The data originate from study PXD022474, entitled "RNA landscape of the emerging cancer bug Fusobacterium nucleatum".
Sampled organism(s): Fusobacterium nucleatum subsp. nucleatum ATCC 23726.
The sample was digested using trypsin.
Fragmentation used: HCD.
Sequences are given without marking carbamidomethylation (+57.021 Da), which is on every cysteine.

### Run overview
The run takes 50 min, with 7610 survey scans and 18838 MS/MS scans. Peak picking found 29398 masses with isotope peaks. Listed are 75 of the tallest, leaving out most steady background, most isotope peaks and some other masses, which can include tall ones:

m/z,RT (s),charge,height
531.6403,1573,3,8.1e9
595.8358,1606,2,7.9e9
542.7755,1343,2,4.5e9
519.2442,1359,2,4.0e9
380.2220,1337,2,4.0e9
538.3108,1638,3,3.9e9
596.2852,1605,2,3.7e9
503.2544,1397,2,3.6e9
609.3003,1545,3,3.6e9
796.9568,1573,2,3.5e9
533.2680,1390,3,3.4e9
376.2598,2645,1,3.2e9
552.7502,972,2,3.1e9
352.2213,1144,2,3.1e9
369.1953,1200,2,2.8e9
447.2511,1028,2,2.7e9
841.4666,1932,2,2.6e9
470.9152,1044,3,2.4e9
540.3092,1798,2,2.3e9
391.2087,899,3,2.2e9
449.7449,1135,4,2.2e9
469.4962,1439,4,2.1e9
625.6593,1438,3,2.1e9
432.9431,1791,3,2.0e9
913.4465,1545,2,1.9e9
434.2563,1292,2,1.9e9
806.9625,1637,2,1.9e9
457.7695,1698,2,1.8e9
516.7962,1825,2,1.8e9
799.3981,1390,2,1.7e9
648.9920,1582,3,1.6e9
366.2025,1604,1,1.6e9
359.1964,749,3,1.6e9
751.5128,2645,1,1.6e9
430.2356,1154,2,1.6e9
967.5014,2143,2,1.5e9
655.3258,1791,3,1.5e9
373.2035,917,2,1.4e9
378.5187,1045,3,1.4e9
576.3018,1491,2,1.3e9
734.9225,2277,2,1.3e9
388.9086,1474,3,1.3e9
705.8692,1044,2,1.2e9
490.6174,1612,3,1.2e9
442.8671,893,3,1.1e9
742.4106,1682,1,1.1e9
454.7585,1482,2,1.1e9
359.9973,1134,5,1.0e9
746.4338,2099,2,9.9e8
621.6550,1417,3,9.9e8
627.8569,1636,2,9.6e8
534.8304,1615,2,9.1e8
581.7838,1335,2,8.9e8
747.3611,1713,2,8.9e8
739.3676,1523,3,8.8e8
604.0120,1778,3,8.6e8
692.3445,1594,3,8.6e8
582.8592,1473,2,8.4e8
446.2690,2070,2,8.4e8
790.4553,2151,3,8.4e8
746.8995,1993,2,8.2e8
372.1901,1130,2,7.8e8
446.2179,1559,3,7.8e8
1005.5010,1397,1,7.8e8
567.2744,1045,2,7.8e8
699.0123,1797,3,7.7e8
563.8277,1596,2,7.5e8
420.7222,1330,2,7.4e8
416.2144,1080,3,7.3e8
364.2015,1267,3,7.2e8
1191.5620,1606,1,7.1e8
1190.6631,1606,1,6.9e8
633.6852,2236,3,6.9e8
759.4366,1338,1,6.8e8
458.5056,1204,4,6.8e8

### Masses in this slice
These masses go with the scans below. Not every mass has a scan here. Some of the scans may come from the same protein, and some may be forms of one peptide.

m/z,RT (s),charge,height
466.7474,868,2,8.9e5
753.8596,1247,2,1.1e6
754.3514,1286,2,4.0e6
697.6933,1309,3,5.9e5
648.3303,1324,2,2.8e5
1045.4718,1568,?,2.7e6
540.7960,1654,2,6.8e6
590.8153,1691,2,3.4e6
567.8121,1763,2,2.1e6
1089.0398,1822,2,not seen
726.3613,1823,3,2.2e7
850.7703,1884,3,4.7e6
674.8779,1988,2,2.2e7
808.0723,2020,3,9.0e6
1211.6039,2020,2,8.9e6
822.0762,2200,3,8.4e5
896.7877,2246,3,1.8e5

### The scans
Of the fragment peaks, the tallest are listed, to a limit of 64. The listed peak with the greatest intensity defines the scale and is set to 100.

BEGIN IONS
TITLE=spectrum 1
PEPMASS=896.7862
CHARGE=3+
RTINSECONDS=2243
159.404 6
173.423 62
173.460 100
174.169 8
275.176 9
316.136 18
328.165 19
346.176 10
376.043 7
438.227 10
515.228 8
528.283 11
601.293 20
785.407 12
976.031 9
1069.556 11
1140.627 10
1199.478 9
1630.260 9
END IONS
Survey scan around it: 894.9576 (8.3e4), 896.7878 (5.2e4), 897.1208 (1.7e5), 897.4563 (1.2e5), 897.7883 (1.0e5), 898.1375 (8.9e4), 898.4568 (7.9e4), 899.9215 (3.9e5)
Assignment: ISPFTIPAM(+15.99)IENM(+15.99)AAGNIAIYYGAK (90%)
Source protein: 3-oxoacyl-[acyl-carrier-protein] synthase 2 (fabF, D5RC74)
Fragment ions:
ion	m/z
y5	601.293
y7	785.407
y10	1069.556
b5-H2O	528.283
y4	438.227
y11	1140.627
y3	275.176

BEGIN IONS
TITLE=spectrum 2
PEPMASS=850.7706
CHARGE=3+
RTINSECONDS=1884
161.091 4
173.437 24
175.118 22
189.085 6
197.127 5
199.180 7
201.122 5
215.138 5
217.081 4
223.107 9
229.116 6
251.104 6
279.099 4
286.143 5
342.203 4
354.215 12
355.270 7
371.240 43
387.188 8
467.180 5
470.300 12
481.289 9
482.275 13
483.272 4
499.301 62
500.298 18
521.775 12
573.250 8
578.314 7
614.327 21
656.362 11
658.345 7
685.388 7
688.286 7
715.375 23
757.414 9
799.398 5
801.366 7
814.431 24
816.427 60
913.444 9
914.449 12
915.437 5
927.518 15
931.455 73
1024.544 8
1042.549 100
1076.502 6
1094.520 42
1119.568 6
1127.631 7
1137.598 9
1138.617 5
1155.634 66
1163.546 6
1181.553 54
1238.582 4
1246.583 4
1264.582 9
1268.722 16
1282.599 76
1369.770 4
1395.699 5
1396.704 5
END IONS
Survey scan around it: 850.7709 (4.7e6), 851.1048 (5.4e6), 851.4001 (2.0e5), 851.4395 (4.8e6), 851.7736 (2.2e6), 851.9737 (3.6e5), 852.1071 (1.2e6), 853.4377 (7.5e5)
Assignment: KLIDGETGIDLITSYDTTDQPVR (99%)
Source protein: 3-oxoacyl-[acyl-carrier-protein] synthase 2 (fabF, D5RC74)
Fragment ions:
ion	m/z
b10	1042.549
y11	1282.599
y8	931.455
b11	1155.634
y4	499.301
y7	816.427
y10	1181.553
y3	371.240
y9	1094.520
b8	814.431
y6	715.375
y1	175.118
y5	614.327
b12	1268.722
b9	927.518
y4-NH3	482.275
b4	470.300
b10^2	521.775
y3-NH3	354.215
b6	656.362
y11-H2O	1264.582
b7	757.414
y8-H2O	913.444
y4-H2O	481.289
b10-H2O	1024.544
int TGID	387.188
b3	355.270
a11	1127.631
b11^2	578.314
b13^2	685.388
y10-H2O	1163.546
y9-H2O	1076.502
int SY	251.104
b11-NH3	1138.617
int IT	215.138
int TSYD	467.180
y12 isotope	1396.704
int IDG	286.143
y7-NH3	799.398
y12	1395.699
b13	1369.770
int LID	342.203
int YD	279.099

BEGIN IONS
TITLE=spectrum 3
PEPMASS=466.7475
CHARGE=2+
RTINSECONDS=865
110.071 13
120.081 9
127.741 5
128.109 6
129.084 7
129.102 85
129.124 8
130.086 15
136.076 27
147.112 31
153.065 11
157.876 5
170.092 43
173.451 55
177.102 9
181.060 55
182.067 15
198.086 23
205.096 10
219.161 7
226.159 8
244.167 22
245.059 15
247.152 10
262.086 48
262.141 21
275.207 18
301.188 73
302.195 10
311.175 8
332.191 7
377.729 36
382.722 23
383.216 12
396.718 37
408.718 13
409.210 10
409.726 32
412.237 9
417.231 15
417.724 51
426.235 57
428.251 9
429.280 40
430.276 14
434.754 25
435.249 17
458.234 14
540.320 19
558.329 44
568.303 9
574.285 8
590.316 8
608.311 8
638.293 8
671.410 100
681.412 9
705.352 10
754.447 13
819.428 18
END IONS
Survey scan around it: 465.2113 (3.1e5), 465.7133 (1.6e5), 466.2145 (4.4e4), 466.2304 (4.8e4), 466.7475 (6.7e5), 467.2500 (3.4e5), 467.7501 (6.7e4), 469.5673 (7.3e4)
Assignment: NM(+15.99)LEKGPK (99%)
Source protein: 3-oxoacyl-[acyl-carrier-protein] synthase 2 (fabF, D5RC74)
Fragment ions:
ion	m/z
y6	671.410
y1-H2O	129.102
y3	301.188
b2	262.086
y5	558.329
y4	429.280
y7-CH4SO^2	377.729
y7^2	409.726
y1	147.112
b2-CH4SO	198.086
y2	244.167
y5-H2O	540.320
y1-NH3	130.086
b2-NH3	245.059
prec-NH3^2	458.234
y7-CH4SO	754.447
int LEKG	428.251

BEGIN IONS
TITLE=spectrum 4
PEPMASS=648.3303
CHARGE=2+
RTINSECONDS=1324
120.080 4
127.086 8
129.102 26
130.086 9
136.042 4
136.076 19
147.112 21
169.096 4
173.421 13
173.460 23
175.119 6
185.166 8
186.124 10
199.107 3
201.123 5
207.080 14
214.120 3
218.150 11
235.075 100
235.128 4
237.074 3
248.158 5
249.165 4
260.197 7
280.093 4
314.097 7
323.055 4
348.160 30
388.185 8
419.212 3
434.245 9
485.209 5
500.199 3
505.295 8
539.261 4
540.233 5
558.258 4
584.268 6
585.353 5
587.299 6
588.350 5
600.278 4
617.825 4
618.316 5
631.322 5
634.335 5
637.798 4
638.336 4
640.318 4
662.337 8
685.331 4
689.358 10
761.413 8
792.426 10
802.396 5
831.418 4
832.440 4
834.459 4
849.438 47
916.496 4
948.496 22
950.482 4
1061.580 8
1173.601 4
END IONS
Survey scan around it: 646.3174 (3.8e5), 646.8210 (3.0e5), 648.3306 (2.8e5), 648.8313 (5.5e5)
Assignment: AM(+31.99)IVGGTEASVTK (85%) / other (15%)
Source protein: 3-oxoacyl-[acyl-carrier-protein] synthase 2 (fabF, D5RC74)
Fragment ions:
ion	m/z
b2	235.075
y9	849.438
b3	348.160
y1-H2O	129.102
y10	948.496
y1	147.112
a2	207.080
y1-NH3	130.086
y11	1061.580
y5	505.295
int VT	201.123
y6	634.335
y2	248.158
y9-H2O	831.418
int VGG	214.120

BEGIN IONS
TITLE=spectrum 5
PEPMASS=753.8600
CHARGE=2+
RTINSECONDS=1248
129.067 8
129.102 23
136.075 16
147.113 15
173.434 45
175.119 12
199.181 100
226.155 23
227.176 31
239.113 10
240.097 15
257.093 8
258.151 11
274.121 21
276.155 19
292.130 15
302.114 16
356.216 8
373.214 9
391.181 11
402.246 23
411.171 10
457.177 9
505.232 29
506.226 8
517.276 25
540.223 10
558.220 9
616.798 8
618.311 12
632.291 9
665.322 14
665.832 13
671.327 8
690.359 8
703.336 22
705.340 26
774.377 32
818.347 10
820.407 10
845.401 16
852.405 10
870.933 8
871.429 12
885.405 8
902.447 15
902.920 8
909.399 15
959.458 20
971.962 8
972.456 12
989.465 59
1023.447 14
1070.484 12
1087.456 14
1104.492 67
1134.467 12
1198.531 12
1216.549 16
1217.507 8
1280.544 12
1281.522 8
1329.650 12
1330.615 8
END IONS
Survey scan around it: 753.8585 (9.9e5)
Assignment: LIEQNGM(+15.99)SLNDEK (99%)
Source protein: Tyrosine--tRNA ligase (tyrS, Q8RH57)
Fragment ions:
ion	m/z
a2	199.181
b2	227.176
y4	505.232
y6	705.340
y1-H2O	129.102
y2	276.155
y11-CH4SO	1216.549
y8-CH4SO	845.401
y1	147.113
y8	909.399
y9	1023.447
y5	618.311
y11	1280.544
y10-NH3	1134.467
y3	391.181
b3	356.216

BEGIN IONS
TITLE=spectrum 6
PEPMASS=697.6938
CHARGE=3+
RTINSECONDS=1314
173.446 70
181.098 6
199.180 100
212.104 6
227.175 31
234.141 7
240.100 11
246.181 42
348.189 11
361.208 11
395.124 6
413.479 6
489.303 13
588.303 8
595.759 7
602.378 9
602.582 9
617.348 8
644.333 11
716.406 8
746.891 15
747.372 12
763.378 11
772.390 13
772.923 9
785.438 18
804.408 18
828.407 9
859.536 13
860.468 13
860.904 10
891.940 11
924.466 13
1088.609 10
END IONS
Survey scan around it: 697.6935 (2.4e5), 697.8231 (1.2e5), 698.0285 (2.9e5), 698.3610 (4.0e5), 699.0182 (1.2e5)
Assignment: LIEQN(+0.98)GM(+15.99)SLNDEKIKDVK (85%) / other (15%)
Source protein: Tyrosine--tRNA ligase (tyrS, Q8RH57)
Fragment ions:
ion	m/z
a2	199.180
y2	246.181
b2	227.175
y14^2	804.408
y13^2	746.891
y4	489.303
y7	859.536
y3	361.208
y9	1088.609
y5	602.378

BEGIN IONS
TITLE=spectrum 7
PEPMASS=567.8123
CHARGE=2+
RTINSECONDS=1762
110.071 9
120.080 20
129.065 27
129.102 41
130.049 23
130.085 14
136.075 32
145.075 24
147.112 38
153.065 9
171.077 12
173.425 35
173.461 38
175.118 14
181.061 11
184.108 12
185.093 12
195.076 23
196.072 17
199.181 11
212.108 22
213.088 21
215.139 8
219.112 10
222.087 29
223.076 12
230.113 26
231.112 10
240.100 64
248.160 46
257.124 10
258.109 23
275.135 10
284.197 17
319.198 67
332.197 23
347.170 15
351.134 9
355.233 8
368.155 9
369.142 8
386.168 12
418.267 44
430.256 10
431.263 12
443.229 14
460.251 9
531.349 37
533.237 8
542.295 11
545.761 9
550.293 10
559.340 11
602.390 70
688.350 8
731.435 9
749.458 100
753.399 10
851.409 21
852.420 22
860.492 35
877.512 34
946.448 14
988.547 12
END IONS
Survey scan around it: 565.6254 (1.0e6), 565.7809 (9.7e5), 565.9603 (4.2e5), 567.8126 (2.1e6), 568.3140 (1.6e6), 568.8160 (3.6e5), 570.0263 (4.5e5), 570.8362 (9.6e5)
Assignment: (+42.01)-NTQFALVATK (85%) / other (15%)
Source protein: 3-oxoacyl-[acyl-carrier-protein] synthase 2 (fabF, D5RC74)
Fragment ions:
ion	m/z
y7	749.458
y6	602.390
y3	319.198
b2-H2O	240.100
y2	248.160
y4	418.267
y1-H2O	129.102
y1	147.112
y5	531.349
y8-NH3	860.492
y8	877.512
a1	129.065
a2	230.113
int FAL	332.197
b2	258.109
Imm-F	120.080
int ALV	284.197
int QFA	347.170
y1-NH3	130.085
int FALV	431.263
b3	386.168
y8-H2O^2	430.256
int FA	219.112
b3-H2O	368.155
b3-NH3	369.142
b4	533.237
int ALVA	355.233

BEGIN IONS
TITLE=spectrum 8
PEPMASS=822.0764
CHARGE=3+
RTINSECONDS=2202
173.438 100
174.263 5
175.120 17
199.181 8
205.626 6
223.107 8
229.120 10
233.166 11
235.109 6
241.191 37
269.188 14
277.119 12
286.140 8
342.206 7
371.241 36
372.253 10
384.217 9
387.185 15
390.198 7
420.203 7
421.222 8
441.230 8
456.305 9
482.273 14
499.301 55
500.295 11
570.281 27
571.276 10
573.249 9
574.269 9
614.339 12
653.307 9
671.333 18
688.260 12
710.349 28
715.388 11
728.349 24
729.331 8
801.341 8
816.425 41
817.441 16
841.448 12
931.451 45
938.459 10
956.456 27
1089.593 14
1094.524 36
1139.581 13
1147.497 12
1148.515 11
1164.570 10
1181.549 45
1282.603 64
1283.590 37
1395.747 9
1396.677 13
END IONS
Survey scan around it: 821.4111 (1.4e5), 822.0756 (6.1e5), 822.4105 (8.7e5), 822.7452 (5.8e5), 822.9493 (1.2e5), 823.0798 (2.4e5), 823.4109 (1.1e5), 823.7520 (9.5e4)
Relative to scan 2, the neutral mass is about 86.08 Da lighter. Recurring here: that scan's y1, y3, y4, y7, y8, y9, y10 and y11. Shifted by that mass: scan 2's b3 to 269.188 (b2 here), b4 to 384.217 (b3 here), b6 to 570.281 (b5 here), b7 to 671.333 (b6 here), b8 to 728.349 (b7 here).
Assignment: (+42.01)-LIDGETGIDLITSYDTTDQPVR (80%) / other (20%)
Source protein: 3-oxoacyl-[acyl-carrier-protein] synthase 2 (fabF, D5RC74), if the peptide is right
Fragment ions:
ion	m/z
y11	1282.603
y4	499.301
y8	931.451
y10	1181.549
y7	816.425
a2	241.191
y9	1094.524
y3	371.241
b7-H2O	710.349
b9	956.456
b5	570.281
b7	728.349
b6	671.333
y1	175.120
y4-NH3	482.273
b2	269.188
b9-H2O	938.459
int ID	229.120
b3	384.217
b6-H2O	653.307
b4	441.230
int IDG	286.140
int IDL	342.206

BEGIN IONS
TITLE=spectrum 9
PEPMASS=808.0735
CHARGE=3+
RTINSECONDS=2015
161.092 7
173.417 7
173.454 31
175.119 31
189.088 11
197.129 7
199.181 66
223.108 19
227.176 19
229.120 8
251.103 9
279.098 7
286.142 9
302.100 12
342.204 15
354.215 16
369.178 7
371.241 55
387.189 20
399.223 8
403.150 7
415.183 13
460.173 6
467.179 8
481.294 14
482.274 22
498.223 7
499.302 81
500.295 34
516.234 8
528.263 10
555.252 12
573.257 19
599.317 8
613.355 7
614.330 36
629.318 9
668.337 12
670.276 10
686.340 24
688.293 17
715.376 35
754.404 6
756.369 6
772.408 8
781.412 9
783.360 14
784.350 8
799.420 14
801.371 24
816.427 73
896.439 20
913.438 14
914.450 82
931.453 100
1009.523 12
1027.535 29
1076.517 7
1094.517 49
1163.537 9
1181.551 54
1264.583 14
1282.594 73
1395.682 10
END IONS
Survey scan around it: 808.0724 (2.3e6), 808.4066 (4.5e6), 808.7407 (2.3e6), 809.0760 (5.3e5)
Relative to scan 2, this peptide measures about 128.09 Da lighter. Shared peaks include that scan's y5, y6, y7, y8, y9, y10, y11 and y12. Moved by the same mass: scan 2's b3 to 227.176 (b2 here), b4 to 342.204 (b3 here), b6 to 528.263 (b5 here), b7 to 629.318 (b6 here), b8 to 686.340 (b7 here).
Assignment: LIDGETGIDLITSYDTTDQPVR (99%)
Source protein: 3-oxoacyl-[acyl-carrier-protein] synthase 2 (fabF, D5RC74)
Fragment ions:
ion	m/z
y8	931.453
b9	914.450
y4	499.302
y7	816.427
y11	1282.594
a2	199.181
y3	371.241
y10	1181.551
y9	1094.517
y5	614.330
y6	715.376
y1	175.119
b10	1027.535
b7	686.340
y4-NH3	482.274
int TGID	387.189
b9-H2O	896.439
int SY-CO	223.108
b2	227.176
y3-NH3	354.215
b3	342.204
y11-H2O	1264.583
y8-H2O	913.438
b8	799.420
int IDGE	415.183
b10-H2O	1009.523
int DGE	302.100
int TS	189.088
b5	528.263
y12	1395.682
int SY	251.103
int IDG	286.142
b6	629.318
y10-H2O	1163.537
b8-H2O	781.412
int TSYD	467.179
int ID	229.120
b4	399.223
y9-H2O	1076.517
int YD	279.098
int PV	197.129
int TS-CO	161.092
int DGET	403.150

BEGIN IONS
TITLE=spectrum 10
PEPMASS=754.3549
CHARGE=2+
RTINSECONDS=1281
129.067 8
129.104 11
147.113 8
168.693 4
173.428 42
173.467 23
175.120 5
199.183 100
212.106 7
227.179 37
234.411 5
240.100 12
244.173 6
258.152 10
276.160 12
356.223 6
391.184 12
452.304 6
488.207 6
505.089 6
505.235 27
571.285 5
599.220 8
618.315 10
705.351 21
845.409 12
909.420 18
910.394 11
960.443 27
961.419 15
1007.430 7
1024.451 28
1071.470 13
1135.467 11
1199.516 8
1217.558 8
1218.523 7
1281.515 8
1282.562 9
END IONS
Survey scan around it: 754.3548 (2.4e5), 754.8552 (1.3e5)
Against scan 5, this peptide measures about 0.99 Da heavier. Recurring here: scan 5's b2, b3, y1, y2, y3, y4, y5 and y6. Shifted by that mass: scan 5's y9 to 1024.451, y11 to 1281.515.
Assignment: LIEQN(+0.98)GM(+15.99)SLNDEK (90%)
Source protein: Tyrosine--tRNA ligase (tyrS, Q8RH57)
Fragment ions:
ion	m/z
a2	199.183
b2	227.179
y9	1024.451
y9-CH4SO	960.443
y4	505.235
y6	705.351
y8	909.420
y2	276.160
y8-CH4SO	845.409
y3	391.184
y1-H2O	129.104
y10-NH3	1135.467
y5	618.315
y2-H2O	258.152
y1	147.113
y11	1281.515
y9-NH3	1007.430
y4-NH3	488.207
b3	356.223

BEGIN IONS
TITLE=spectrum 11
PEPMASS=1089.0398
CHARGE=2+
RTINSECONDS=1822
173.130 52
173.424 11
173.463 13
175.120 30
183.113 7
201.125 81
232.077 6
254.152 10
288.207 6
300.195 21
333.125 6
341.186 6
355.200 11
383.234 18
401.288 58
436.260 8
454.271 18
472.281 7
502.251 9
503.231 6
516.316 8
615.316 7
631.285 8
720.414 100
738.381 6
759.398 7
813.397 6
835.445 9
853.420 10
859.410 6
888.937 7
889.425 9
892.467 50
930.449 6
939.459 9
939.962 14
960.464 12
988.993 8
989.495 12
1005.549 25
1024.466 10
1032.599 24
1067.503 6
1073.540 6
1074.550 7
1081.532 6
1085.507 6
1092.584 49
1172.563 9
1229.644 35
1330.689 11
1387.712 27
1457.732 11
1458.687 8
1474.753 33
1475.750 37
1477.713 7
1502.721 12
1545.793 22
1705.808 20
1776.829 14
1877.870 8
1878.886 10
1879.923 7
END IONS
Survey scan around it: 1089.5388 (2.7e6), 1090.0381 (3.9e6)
Assignment: SIVTACASGTHSIGDGFDLIR (99%)
Source protein: 3-oxoacyl-[acyl-carrier-protein] synthase 2 (fabF, D5RC74)
Fragment ions:
ion	m/z
y6	720.414
b2	201.125
y3	401.288
a2	173.130
y8	892.467
y10	1092.584
y14 isotope	1475.750
y11	1229.644
y14	1474.753
y1	175.120
y13	1387.712
y9	1005.549
y15	1545.793
b3	300.195
y16	1705.808
b5-H2O	454.271
b4-H2O	383.234
y18^2 isotope	939.962
y17	1776.829
y19^2 isotope	989.495
y14-NH3	1457.732
y12	1330.689
y18 isotope	1878.886
y16^2	853.420
y7	835.445
y18^2	939.459
b12	1172.563
y4	516.316
y18	1877.870
y19^2	988.993
b5	472.281
b2-H2O	183.113
y17^2	888.937
y11^2	615.316
y10-H2O	1074.550
b10-H2O	930.449
int AC	232.077
y2	288.207
b11	1085.507
int TAC	333.125
b11-H2O	1067.503

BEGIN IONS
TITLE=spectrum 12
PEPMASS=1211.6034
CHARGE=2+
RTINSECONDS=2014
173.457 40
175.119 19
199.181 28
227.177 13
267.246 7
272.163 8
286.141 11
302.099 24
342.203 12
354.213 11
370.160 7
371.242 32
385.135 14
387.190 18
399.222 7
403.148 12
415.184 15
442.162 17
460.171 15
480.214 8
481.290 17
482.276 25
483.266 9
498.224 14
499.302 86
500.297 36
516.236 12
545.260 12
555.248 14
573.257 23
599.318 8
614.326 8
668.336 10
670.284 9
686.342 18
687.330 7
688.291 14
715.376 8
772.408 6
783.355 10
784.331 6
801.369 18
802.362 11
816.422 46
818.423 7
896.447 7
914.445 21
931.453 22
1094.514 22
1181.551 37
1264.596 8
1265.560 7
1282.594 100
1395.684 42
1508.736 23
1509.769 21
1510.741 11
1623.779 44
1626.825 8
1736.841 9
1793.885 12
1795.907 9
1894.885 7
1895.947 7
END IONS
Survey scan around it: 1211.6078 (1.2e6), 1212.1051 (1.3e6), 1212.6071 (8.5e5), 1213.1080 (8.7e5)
The same neutral mass as scan 9, at another charge and at about the same time. Shared peaks include scan 9's y5, y6, y7, y8, y9, y10, y11 and y12.
Assignment: LIDGETGIDLITSYDTTDQPVR (99%)
Source protein: 3-oxoacyl-[acyl-carrier-protein] synthase 2 (fabF, D5RC74)
Fragment ions:
ion	m/z
y11	1282.594
y4	499.302
y7	816.422
y14	1623.779
y12	1395.684
y10	1181.551
y3	371.242
a2	199.181
y4-NH3	482.276
int DGE	302.099
y13	1508.736
y8	931.453
y9	1094.514
b9	914.445
y1	175.119
int TGID	387.190
b7	686.342
y4-H2O	481.290
int IDGE	415.184
b2	227.177
y16	1793.885
b3	342.203
int DGET	403.148
y3-NH3	354.213
int IDG	286.141
b7-H2O	668.336
y15	1736.841
y11-H2O	1264.596
y5	614.326
int TGI	272.163
y6	715.376
b9-H2O	896.447
y11-NH3	1265.560
b4	399.222

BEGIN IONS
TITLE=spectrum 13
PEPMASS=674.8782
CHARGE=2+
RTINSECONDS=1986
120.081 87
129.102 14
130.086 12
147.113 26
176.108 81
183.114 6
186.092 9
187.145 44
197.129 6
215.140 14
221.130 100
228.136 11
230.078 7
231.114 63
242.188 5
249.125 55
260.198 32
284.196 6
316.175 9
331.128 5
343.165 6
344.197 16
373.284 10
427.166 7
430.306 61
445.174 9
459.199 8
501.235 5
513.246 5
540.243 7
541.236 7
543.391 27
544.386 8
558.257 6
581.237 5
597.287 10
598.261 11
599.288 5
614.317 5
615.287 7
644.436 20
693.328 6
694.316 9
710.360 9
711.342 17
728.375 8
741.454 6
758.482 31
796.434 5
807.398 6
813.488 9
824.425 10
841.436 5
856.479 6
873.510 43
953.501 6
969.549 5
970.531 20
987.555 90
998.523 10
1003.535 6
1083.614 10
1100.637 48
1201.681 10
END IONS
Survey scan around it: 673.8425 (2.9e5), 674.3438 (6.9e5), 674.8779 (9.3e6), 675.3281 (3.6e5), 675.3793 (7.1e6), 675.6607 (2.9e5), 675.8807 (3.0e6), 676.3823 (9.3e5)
Assignment: FTLNDNTLGLLK (99%)
Source protein: Tyrosine--tRNA ligase (tyrS, Q8RH57)
Fragment ions:
ion	m/z
a2	221.130
y9	987.555
Imm-F	120.081
b2-H2O	231.114
y4	430.306
b2	249.125
y10	1100.637
int TL-CO	187.145
y8	873.510
y2	260.198
y7	758.482
y5	543.391
y1	147.113
y6	644.436
y9-NH3	970.531
b3-H2O	344.197
int TL	215.140
y1-H2O	129.102
y1-NH3	130.086
int LN	228.136
y11	1201.681
y3	373.284
y10-NH3	1083.614
int NDNT	445.174
int ND	230.078
int TL-H2O	197.129
int LND	343.165
y7-NH3	741.454
y8-NH3	856.479
y9-H2O	969.549
y2-H2O	242.188
int DNT	331.128

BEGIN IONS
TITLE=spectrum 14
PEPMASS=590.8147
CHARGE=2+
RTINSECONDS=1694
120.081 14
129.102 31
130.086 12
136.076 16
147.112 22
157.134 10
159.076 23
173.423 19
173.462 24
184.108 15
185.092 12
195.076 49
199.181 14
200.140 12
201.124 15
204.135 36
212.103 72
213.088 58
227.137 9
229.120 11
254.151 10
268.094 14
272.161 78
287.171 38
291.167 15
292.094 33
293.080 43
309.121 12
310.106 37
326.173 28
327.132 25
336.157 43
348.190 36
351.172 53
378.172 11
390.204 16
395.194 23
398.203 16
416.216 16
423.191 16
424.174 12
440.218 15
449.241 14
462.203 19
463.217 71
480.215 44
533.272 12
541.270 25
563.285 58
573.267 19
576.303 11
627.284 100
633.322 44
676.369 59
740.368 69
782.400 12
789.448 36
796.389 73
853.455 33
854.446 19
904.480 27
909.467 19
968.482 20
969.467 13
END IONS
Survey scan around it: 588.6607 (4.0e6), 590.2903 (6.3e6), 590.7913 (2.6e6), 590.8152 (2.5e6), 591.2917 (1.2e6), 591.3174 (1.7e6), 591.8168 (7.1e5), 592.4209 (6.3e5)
Assignment: none found

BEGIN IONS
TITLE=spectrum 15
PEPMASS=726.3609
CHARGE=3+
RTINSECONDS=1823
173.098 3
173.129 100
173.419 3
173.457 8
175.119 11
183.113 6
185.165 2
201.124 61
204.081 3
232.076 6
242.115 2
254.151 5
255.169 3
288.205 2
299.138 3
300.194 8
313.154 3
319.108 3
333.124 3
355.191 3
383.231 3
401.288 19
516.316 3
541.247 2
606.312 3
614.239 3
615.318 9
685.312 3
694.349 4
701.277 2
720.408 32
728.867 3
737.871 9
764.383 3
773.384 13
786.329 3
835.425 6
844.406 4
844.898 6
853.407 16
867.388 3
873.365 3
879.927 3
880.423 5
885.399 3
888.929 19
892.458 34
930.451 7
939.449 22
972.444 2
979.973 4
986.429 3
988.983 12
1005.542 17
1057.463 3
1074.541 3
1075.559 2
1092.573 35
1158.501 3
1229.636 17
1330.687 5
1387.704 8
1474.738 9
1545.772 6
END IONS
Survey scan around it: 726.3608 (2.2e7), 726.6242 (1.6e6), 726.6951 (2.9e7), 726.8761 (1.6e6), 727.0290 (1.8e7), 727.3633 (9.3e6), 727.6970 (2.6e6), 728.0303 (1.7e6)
The same neutral mass as scan 11, at another charge and at about the same time. Shared peaks include scan 11's y12, y13, y14, y15, y16^2, y17^2, y18^2 and y19^2.
Assignment: SIVTACASGTHSIGDGFDLIR (99%)
Source protein: 3-oxoacyl-[acyl-carrier-protein] synthase 2 (fabF, D5RC74)
Fragment ions:
ion	m/z
a2	173.129
b2	201.124
y10	1092.573
y8	892.458
y6	720.408
y18^2	939.449
y3	401.288
y17^2	888.929
y11	1229.636
y9	1005.542
y16^2	853.407
y15^2	773.384
y19^2	988.983
y1	175.119
y14	1474.738
y14^2	737.871
y11^2	615.318
b3	300.194
y13	1387.704
b2-H2O	183.113
y15	1545.772
y16-NH3^2	844.898
int AC	232.076
y17-H2O^2 isotope	880.423
y12	1330.687
y19-H2O^2	979.973
y13^2	694.349
y16-H2O^2	844.406
y17-H2O^2	879.927
y4	516.316
int CAS	319.108
b4-H2O	383.231
y14-H2O^2	728.867
int TAC	333.124
y15-H2O^2	764.383
int AC-CO	204.081
y11-H2O^2	606.312
y2	288.205

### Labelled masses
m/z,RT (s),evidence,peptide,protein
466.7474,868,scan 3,NM(+15.99)LEKGPK,fabF
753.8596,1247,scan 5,LIEQNGM(+15.99)SLNDEK,tyrS
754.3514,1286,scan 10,LIEQN(+0.98)GM(+15.99)SLNDEK,tyrS
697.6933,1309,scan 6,LIEQN(+0.98)GM(+15.99)SLNDEKIKDVK,tyrS
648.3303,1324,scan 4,AM(+31.99)IVGGTEASVTK,fabF
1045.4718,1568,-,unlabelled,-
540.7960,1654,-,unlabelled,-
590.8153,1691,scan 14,unlabelled,-
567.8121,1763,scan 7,(+42.01)-NTQFALVATK,fabF
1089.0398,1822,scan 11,SIVTACASGTHSIGDGFDLIR,fabF
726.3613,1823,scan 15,SIVTACASGTHSIGDGFDLIR,fabF
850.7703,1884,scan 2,KLIDGETGIDLITSYDTTDQPVR,fabF
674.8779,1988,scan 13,FTLNDNTLGLLK,tyrS
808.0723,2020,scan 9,LIDGETGIDLITSYDTTDQPVR,fabF
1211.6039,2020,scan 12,LIDGETGIDLITSYDTTDQPVR,fabF
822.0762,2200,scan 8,(+42.01)-LIDGETGIDLITSYDTTDQPVR (uncertain),"fabF, if the peptide is right"
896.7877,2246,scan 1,ISPFTIPAM(+15.99)IENM(+15.99)AAGNIAIYYGAK,fabF

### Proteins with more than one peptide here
- Scans 1, 2, 3, 4, 7, 9, 11, 12 and 15: 7 peptides of 3-oxoacyl-[acyl-carrier-protein] synthase 2 (fabF, D5RC74). These scans cover residues 25-47, 73-82, 120-127, 129-153, 158-178 and 184-196 of its 413 residues. Scan 8 may belong here too.
- Scans 5, 6, 10 and 13: 3 peptides of Tyrosine--tRNA ligase (tyrS, Q8RH57). These scans cover residues 365-394 of its 406 residues.